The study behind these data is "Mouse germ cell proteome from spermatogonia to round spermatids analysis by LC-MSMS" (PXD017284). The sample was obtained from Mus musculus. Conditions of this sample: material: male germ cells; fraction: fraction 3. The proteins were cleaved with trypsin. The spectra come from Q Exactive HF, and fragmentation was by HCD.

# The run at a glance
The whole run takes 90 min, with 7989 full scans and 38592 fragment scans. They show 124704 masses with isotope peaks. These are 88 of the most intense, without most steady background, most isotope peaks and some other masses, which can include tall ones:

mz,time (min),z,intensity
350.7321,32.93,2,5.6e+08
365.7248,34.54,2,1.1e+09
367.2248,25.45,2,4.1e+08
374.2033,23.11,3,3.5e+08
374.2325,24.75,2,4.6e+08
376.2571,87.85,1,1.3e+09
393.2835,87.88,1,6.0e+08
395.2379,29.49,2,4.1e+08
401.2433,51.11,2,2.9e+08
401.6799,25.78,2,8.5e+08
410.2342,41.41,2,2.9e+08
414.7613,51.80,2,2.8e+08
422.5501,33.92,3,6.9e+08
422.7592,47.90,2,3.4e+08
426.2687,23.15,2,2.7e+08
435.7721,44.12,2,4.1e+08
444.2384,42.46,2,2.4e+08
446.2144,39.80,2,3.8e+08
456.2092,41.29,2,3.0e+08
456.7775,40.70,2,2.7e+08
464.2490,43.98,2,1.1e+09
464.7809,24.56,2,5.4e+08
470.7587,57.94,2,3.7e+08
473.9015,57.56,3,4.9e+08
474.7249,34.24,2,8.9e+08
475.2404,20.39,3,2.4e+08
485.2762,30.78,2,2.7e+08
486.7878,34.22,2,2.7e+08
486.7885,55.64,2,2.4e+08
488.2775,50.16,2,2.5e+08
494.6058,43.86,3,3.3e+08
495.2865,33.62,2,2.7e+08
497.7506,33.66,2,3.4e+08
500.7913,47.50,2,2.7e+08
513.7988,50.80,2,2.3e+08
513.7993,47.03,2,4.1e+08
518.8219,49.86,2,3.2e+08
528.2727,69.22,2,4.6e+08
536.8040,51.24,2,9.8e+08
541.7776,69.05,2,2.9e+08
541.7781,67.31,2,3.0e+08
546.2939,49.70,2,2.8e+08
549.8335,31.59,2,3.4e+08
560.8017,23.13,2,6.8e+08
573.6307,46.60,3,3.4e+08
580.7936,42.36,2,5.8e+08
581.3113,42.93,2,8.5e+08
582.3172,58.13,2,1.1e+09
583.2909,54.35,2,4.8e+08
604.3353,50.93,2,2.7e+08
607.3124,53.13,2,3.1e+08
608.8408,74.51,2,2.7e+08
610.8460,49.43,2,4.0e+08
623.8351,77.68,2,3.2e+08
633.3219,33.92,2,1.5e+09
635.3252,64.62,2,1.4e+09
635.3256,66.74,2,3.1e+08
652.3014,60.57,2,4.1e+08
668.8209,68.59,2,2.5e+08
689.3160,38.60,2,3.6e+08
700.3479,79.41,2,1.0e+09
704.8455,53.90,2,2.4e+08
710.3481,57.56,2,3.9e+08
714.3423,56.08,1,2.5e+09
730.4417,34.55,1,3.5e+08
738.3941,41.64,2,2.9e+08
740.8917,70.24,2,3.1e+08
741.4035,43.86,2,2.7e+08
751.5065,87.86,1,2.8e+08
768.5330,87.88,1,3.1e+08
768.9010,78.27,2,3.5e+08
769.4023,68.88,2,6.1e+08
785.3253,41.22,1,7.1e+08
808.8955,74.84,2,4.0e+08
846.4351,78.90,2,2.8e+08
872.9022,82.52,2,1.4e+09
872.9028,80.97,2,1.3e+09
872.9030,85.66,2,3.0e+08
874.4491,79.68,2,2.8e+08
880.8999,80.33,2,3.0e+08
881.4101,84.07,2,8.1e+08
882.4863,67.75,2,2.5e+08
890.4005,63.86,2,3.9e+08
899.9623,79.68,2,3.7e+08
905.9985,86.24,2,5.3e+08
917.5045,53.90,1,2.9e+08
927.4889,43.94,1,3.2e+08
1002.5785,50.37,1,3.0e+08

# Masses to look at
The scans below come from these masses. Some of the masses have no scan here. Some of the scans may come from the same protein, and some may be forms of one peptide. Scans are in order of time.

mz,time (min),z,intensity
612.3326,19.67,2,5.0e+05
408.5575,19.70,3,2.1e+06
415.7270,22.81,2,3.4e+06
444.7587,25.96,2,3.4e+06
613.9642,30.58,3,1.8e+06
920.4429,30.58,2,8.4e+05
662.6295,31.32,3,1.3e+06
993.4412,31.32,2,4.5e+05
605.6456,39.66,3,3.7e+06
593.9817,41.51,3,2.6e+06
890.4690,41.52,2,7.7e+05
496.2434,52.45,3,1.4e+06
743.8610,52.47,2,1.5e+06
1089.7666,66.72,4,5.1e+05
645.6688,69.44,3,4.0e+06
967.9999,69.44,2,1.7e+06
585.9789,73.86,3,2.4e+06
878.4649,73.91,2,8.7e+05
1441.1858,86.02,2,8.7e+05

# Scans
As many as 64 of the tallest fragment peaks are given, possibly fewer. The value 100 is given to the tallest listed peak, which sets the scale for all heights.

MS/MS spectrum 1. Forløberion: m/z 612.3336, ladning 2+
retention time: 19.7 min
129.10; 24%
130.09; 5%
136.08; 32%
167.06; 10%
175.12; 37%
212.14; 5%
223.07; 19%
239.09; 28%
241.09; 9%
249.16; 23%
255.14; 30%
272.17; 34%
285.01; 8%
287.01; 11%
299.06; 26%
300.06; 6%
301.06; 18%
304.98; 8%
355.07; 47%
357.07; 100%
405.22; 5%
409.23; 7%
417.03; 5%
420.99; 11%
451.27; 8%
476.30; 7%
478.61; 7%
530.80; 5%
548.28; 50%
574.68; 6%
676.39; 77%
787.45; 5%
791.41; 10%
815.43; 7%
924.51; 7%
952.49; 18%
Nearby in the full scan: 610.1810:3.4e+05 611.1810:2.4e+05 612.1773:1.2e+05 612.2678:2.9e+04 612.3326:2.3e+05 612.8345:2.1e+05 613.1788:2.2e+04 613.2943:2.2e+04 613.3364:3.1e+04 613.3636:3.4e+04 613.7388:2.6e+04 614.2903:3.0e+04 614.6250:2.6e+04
Interpreted peaks: y(1) +R = 175.12, y(2) +P = 272.17, y(3) +H = 409.23, y(6) +PAV = 676.39, y(7) +D = 791.41, y(9)^2+ +LR = 530.80, b(4) = 548.28, b(8) = 952.49, y(2)-NH3 = 255.14, a(2) = 249.16, a(8) = 924.51, internal PAVH = 405.22, imm. Y = 136.08
Ranking:
* YLRDPAVHPR - high

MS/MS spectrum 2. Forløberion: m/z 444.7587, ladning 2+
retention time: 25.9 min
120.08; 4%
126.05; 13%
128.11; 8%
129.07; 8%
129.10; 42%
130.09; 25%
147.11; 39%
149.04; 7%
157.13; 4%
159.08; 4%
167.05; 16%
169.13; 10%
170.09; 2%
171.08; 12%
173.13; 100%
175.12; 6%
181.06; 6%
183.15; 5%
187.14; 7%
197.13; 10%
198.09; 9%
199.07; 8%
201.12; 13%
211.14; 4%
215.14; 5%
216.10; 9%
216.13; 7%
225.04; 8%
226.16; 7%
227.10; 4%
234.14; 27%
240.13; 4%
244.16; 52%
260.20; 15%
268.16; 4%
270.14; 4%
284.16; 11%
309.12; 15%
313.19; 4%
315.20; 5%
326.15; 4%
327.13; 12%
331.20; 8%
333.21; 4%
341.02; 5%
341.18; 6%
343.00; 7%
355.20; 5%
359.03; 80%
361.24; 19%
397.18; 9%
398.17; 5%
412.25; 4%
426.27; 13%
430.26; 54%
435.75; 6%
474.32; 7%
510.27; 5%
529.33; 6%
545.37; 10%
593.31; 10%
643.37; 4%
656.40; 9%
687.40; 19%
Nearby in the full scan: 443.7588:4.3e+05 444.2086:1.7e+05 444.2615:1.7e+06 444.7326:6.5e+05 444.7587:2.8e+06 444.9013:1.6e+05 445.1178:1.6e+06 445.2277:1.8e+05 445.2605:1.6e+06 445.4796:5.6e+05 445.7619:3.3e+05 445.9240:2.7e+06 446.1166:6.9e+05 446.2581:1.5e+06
Interpreted peaks: y(1) +K = 147.11, y(2) +L = 260.20, y(3) +T = 361.24, y(4) +L = 474.32, y(5) +A = 545.37, b(2) +QS = 216.10, y(1)-H2O = 129.10, y(1)-NH3 = 130.09, y(6)-NH3 = 656.40, b(2)-H2O = 198.09, b(2)-NH3 = 199.07, b(3)-H2O = 326.15, b(3)-NH3 = 327.13, b(4)-H2O = 397.18, b(4)-NH3 = 398.17, b(5)-H2O = 510.27, precursor-H2O^2+ = 435.75, internal QAL = 313.19
Ranking:
* QSQALTLK - high

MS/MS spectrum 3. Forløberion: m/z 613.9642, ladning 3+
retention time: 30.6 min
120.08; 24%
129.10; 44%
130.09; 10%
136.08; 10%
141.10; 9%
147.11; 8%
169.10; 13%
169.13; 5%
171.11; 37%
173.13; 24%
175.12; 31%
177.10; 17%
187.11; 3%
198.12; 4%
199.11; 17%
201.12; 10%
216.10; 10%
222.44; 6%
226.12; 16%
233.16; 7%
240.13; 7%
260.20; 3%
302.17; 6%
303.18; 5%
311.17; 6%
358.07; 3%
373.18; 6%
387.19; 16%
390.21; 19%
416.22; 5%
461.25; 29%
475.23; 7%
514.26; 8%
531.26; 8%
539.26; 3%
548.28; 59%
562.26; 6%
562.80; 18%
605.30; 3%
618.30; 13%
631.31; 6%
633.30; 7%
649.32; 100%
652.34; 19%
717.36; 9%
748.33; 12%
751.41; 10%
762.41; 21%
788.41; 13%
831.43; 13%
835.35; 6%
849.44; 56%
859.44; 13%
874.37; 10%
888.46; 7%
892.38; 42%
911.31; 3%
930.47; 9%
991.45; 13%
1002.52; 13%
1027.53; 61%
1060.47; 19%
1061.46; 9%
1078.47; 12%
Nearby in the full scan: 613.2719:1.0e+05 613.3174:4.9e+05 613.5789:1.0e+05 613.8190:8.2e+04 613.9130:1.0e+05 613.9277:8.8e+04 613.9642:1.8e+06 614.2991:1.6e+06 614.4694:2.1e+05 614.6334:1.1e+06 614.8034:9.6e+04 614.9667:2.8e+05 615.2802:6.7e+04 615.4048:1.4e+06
Interpreted peaks: y(1) +R = 175.12, y(2) +Q = 303.18, y(3) +S = 390.21, y(4) +A = 461.25, y(5) +S = 548.28, y(6) +T = 649.32, y(7) +L = 762.41, y(8) +S = 849.44, b(4) = 475.23, b(5) +S = 562.26, b(6) +A = 633.30, b(7) +D = 748.33, b(8) +S = 835.35, b(9) +G = 892.38, b(10) +V = 991.45, b(11) +S = 1078.47, y(3)-NH3 = 373.18, y(6)-H2O = 631.31, y(8)-H2O = 831.43, y(8)-H2O^2+ = 416.22, b(2)-H2O = 198.12, b(2)-NH3 = 199.11, b(9)-H2O = 874.37, b(11)-H2O = 1060.47, b(11)-NH3 = 1061.46, internal VS-H2O = 169.10, internal SL-CO = 173.13, internal VS = 187.11, internal SL = 201.12, internal SQ = 216.10, internal SLT = 302.17
Ranking:
* KSQMSADSGVSLTSASQR - high

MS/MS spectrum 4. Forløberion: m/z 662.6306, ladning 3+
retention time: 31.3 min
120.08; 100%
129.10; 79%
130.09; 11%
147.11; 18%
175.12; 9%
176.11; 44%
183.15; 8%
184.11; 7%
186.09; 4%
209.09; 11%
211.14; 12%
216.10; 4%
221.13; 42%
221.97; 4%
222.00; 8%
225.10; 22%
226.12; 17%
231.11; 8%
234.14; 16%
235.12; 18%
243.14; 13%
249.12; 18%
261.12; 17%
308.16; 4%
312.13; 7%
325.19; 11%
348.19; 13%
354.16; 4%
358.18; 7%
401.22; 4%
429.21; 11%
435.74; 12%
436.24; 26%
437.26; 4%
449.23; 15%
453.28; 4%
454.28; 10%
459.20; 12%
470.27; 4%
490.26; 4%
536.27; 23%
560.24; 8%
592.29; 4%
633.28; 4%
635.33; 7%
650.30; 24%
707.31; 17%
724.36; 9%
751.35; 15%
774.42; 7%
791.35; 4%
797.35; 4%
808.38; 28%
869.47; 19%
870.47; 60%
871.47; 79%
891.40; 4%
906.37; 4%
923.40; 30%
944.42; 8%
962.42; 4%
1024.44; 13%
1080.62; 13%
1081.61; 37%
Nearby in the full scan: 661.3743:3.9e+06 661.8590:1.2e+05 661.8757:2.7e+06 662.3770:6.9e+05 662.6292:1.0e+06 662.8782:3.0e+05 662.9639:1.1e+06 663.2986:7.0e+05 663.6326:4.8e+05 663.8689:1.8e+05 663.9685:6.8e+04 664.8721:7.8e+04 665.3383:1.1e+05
Interpreted peaks: y(1) +K = 147.11, y(2) +S = 234.14, y(3) +N = 348.19, y(4) +T = 449.23, y(5) +S = 536.27, y(6) +N = 650.30, y(7) +T = 751.35, y(8) +G = 808.38, y(9) +N(+0.98) = 923.40, y(10) +T = 1024.44, b(2) +FT = 249.12, b(6) = 707.31, b(6)^2+ = 354.16, b(8) +PS = 891.40, b(9) +A = 962.42, y(1)-H2O = 129.10, y(1)-NH3 = 130.09, y(6)-NH3 = 633.28, y(8)-NH3 = 791.35, y(9)-NH3 = 906.37, b(2)-H2O = 231.11, b(9)-H2O = 944.42, a(2) = 221.13, internal FSHS = 459.20, imm. F = 120.08
Ranking:
* FTFSHSPSATN(+0.98)GTNSTNSK - high

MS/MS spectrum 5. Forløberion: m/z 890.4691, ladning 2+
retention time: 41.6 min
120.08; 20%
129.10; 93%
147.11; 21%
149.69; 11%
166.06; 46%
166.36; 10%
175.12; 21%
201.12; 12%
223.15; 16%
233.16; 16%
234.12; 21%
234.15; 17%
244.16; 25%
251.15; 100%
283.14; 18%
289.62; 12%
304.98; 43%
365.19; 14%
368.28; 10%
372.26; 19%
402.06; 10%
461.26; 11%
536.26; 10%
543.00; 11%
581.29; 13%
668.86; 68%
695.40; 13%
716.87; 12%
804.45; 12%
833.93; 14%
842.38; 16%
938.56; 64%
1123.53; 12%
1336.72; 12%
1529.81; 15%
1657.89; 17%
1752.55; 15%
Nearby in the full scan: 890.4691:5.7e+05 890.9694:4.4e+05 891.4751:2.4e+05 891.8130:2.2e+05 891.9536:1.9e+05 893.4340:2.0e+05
Interpreted peaks: y(1) +K = 147.11, y(2) +P = 244.16, y(3) +K = 372.26, y(9) = 938.56, y(15)^2+ = 833.93, b(2) +IH = 251.15, b(3) +N = 365.19, b(7) = 842.38, y(1)-H2O = 129.10, a(2) = 223.15, imm. F = 120.08
Ranking:
* IHNNTFDPALIGDKPK - high

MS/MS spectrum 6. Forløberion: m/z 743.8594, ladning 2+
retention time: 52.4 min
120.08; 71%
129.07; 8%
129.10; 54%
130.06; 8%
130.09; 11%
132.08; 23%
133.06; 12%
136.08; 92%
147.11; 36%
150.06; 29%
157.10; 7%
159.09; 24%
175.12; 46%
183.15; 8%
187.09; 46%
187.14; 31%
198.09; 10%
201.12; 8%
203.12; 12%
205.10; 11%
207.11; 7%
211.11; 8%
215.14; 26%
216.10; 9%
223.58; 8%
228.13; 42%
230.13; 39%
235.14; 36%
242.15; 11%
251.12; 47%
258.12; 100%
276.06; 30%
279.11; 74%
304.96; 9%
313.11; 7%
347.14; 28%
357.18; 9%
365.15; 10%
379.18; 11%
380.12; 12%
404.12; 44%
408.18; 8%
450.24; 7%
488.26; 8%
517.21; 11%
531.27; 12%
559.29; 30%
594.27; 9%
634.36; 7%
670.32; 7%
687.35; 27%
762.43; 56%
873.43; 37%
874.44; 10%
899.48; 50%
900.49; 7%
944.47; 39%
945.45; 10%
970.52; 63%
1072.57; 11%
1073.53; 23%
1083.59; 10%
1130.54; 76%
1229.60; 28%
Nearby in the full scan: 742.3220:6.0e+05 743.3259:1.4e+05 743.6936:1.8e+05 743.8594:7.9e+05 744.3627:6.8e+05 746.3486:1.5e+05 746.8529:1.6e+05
Interpreted peaks: y(1) +R = 175.12, y(4) +QQG = 488.26, y(5) +A = 559.29, y(6) +Q = 687.35, y(7) +W = 873.43, y(8) +A = 944.47, y(10) +GE = 1130.54, y(11) +V = 1229.60, b(2) +AW = 258.12, y(6)-NH3 = 670.32, a(2) = 230.13, imm. W = 159.09
Ranking:
* AWVGEAWQAQQGR - high

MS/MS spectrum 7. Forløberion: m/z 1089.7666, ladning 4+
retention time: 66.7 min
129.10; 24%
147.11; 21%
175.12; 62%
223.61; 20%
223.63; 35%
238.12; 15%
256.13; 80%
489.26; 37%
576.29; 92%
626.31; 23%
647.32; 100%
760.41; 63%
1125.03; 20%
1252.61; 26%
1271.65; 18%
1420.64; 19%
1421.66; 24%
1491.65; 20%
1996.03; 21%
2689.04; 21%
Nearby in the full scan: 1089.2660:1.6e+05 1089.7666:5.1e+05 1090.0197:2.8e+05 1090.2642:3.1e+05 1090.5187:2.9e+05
Interpreted peaks: none
Ranking: unassigned

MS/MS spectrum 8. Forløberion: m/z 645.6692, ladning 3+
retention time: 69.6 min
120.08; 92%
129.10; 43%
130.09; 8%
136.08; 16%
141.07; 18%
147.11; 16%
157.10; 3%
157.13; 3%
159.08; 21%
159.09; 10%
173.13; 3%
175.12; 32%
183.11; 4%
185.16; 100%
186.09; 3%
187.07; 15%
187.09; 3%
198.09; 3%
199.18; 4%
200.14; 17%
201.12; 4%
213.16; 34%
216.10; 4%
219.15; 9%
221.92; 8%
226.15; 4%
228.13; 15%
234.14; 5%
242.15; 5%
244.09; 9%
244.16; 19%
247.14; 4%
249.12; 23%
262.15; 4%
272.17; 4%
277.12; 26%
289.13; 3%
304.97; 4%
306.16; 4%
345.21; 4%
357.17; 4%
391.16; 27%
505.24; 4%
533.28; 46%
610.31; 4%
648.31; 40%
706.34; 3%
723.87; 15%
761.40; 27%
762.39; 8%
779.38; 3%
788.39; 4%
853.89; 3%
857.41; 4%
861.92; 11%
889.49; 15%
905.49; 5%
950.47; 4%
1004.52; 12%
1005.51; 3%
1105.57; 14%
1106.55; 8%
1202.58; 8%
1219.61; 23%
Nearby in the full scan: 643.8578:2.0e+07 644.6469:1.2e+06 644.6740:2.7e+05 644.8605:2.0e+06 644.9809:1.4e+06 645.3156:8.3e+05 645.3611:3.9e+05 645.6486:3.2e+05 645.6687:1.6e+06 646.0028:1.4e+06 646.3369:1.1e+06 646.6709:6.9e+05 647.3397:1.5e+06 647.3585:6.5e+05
Interpreted peaks: y(1) +R = 175.12, y(2) +M = 306.16, y(4) +NI = 533.28, y(5) +N(+0.98) = 648.31, y(6) +L = 761.40, y(7) +K = 889.49, y(8) +D = 1004.52, y(9) +T = 1105.57, y(10) +N = 1219.61, y(10)^2+ = 610.31, y(12)^2+ +NL = 723.87, y(13)^2+ +E = 788.39, y(14)^2+ +F = 861.92, b(2) +LV = 213.16, y(2)-NH3 = 289.13, y(10)-NH3 = 1202.58, y(13)-H2O^2+ = 779.38, a(2) = 185.16, internal NT-H2O = 198.09, internal NL-CO = 200.14, internal NT = 216.10, internal VF-CO = 219.15, internal NL = 228.13, internal EN = 244.09, internal VF = 247.14, internal FE-CO = 249.12, internal FE = 277.12, internal ENL = 357.17, internal FEN = 391.16, imm. F = 120.08
Ranking:
* LVFENLNTDKLN(+0.98)NIMR - high

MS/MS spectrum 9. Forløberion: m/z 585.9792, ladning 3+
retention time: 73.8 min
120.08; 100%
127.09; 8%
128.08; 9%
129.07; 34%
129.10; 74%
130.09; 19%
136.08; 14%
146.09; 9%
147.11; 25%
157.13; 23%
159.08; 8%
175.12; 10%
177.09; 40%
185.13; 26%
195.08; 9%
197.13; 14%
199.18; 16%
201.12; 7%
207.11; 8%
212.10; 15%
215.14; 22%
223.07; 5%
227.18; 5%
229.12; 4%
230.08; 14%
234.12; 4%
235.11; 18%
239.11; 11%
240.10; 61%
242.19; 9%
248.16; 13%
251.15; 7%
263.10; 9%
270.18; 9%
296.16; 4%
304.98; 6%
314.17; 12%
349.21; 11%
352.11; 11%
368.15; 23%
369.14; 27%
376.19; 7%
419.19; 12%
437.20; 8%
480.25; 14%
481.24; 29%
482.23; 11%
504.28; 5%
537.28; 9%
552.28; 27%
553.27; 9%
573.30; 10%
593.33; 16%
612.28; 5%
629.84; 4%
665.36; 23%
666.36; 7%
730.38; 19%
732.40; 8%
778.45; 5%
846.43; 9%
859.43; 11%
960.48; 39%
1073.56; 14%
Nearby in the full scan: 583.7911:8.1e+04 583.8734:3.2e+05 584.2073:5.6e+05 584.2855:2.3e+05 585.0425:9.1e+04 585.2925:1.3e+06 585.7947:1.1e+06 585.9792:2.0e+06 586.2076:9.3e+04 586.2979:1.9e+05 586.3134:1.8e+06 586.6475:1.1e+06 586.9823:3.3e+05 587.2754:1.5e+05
Interpreted peaks: y(1) +K = 147.11, y(2) +T = 248.16, y(3) +T = 349.21, y(4) +M = 480.25, y(5) +L = 593.33, y(6) +H = 730.38, y(7) +E = 859.43, y(8) +T = 960.48, y(9) +I = 1073.56, y(9)^2+ = 537.28, y(1)-H2O = 129.10, y(1)-NH3 = 130.09, b(2)-H2O = 239.11, b(2)-NH3 = 240.10, b(3)-H2O = 368.15, b(3)-NH3 = 369.14, b(4)-H2O = 481.24, b(4)-NH3 = 482.23, b(5)-H2O = 552.28, b(6)-H2O = 665.36, b(7)-H2O = 778.45, b(10)-H2O^2+ = 573.30, b(11)-H2O^2+ = 629.84, internal IA-CO = 157.13, internal IA = 185.13, internal IT-H2O = 197.13, internal LI-CO = 199.18, internal IT = 215.14, internal LI = 227.18, internal HL = 251.15, internal EIA-H2O = 296.16, internal EIA = 314.17
Ranking:
* QQEIALITEHLMTTK - high

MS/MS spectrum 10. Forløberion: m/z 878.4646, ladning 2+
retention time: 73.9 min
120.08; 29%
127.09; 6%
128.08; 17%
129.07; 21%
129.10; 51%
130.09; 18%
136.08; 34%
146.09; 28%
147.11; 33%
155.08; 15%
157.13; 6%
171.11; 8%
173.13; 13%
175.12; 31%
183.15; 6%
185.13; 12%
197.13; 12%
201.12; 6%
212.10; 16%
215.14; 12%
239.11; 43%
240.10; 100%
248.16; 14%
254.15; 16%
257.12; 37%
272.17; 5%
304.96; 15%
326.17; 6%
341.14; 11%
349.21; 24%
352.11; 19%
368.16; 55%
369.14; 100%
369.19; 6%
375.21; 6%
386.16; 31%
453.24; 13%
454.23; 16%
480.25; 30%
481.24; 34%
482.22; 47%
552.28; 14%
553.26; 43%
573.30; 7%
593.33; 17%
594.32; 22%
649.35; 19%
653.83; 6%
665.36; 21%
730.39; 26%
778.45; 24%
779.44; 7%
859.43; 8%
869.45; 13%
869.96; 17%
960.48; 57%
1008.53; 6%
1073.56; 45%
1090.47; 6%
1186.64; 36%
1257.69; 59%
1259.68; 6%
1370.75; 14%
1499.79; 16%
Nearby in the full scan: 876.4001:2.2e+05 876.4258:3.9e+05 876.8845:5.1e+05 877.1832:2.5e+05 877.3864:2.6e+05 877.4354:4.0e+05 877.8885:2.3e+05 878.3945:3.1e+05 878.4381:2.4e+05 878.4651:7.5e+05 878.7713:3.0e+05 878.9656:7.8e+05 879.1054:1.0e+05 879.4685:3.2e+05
The same neutral mass as scan 9, at another charge and at about the same time. Recurring here: scan 9's y(2), y(3), y(4), y(5), y(6), y(7), y(8) and y(9).
Interpreted peaks: y(1) +K = 147.11, y(2) +T = 248.16, y(3) +T = 349.21, y(4) +M = 480.25, y(5) +L = 593.33, y(6) +H = 730.39, y(7) +E = 859.43, y(8) +T = 960.48, y(9) +I = 1073.56, y(10) +L = 1186.64, y(11) +A = 1257.69, y(12) +I = 1370.75, y(13) +E = 1499.79, b(2) +QQ = 257.12, b(3) +E = 386.16, y(1)-H2O = 129.10, y(1)-NH3 = 130.09, b(2)-H2O = 239.11, b(2)-NH3 = 240.10, b(3)-H2O = 368.16, b(3)-NH3 = 369.14, b(4)-H2O = 481.24, b(4)-NH3 = 482.22, b(5)-H2O = 552.28, b(5)-NH3 = 553.26, b(6)-H2O = 665.36, b(7)-H2O = 778.45, b(7)-NH3 = 779.44, b(9)-H2O = 1008.53, b(10)-H2O^2+ = 573.30, precursor-H2O^2+ = 869.45, precursor-NH3^2+ = 869.96, internal IA-CO = 157.13, internal IA = 185.13, internal IT-H2O = 197.13, internal IT = 215.14
Ranking:
* QQEIALITEHLMTTK - high

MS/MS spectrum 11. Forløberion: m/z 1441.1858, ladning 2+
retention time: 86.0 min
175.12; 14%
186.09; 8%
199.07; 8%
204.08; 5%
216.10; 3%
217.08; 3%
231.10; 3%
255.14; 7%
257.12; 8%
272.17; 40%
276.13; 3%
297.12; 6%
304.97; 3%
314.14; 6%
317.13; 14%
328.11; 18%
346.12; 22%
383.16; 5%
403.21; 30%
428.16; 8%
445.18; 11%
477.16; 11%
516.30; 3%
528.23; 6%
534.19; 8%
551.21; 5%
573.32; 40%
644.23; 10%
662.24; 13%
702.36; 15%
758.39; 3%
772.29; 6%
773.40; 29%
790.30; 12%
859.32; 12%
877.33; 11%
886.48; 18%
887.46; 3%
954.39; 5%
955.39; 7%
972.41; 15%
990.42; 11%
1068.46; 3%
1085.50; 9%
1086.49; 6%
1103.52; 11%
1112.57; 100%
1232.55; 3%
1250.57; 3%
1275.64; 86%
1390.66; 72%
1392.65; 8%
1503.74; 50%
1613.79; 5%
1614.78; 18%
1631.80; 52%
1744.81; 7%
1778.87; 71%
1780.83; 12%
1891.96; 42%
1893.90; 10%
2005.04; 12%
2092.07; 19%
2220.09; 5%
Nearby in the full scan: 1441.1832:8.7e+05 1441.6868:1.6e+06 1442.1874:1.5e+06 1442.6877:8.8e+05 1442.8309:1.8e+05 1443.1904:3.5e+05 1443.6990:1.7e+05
Interpreted peaks: y(1) +R = 175.12, y(2) +P = 272.17, y(3) +M = 403.21, y(4) +I = 516.30, y(5) +G = 573.32, y(6) +E = 702.36, y(7) +A = 773.40, y(8) +I = 886.48, y(10) +PE = 1112.57, y(11) +Y = 1275.64, y(12) +D = 1390.66, y(13) +I = 1503.74, y(14) +Q = 1631.80, y(15) +F = 1778.87, y(16) +L = 1891.96, y(17) +L = 2005.04, y(18) +S = 2092.07, b(2) +DT = 217.08, b(3) +E = 346.12, b(4) +M = 477.16, b(5) +G = 534.19, b(6) +Q = 662.24, b(7) +Q = 790.30, b(8) +S = 877.33, b(9) +L = 990.42, b(11) +LF = 1250.57, y(2)-NH3 = 255.14, y(14)-H2O = 1613.79, y(14)-NH3 = 1614.78, b(2)-H2O = 199.07, b(3)-H2O = 328.11, b(6)-H2O = 644.23, b(7)-H2O = 772.29, b(8)-H2O = 859.32, b(9)-H2O = 972.41, b(10)-H2O = 1085.50, b(11)-H2O = 1232.55, internal GQ = 186.09, internal QS = 216.10, internal TE = 231.10, internal QQ = 257.12, internal FQ = 276.13, internal GQQ = 314.14, internal MGQ = 317.13, internal MGQQ = 445.18
Ranking:
* DTEMGQQSLLFQIDYPEIAEGIMPR - high

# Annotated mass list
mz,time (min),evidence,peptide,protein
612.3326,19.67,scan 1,YLRDPAVHPR,Nup188
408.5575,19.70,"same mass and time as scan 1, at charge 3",YLRDPAVHPR,Nup188
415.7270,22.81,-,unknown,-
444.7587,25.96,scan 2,QSQALTLK,Nup188
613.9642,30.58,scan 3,KSQMSADSGVSLTSASQR,Madd
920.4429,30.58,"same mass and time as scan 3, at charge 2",KSQMSADSGVSLTSASQR,Madd
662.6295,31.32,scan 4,FTFSHSPSATN(+0.98)GTNSTNSK,Ppp4r3b
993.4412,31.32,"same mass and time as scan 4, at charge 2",FTFSHSPSATN(+0.98)GTNSTNSK,Ppp4r3b
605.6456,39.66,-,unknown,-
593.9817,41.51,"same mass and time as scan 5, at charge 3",IHNNTFDPALIGDKPK,Madd
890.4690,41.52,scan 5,IHNNTFDPALIGDKPK,Madd
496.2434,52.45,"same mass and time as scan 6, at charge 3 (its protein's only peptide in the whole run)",AWVGEAWQAQQGR,Fan1 (rests on one peptide)
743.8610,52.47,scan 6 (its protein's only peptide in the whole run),AWVGEAWQAQQGR,Fan1 (rests on one peptide)
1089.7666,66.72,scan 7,unknown,-
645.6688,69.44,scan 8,LVFENLNTDKLN(+0.98)NIMR,Tsc22d3 (or a close relative)
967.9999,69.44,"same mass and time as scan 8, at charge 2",LVFENLNTDKLN(+0.98)NIMR,Tsc22d3 (or a close relative)
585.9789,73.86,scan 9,QQEIALITEHLMTTK,Rif1
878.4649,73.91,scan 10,QQEIALITEHLMTTK,Rif1
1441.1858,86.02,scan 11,DTEMGQQSLLFQIDYPEIAEGIMPR,Sf3a2

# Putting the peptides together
- Scans 1 and 2: 2 peptides of Nucleoporin NUP188 (Nup188, Q6ZQH8). These scans cover residues 117-124 and 1679-1688 of its 1759 residues.
- Scans 3 and 5: 2 peptides of MAP kinase-activating death domain protein (Madd, Q80U28). These scans cover residues 565-580 and 1155-1172 of its 1577 residues.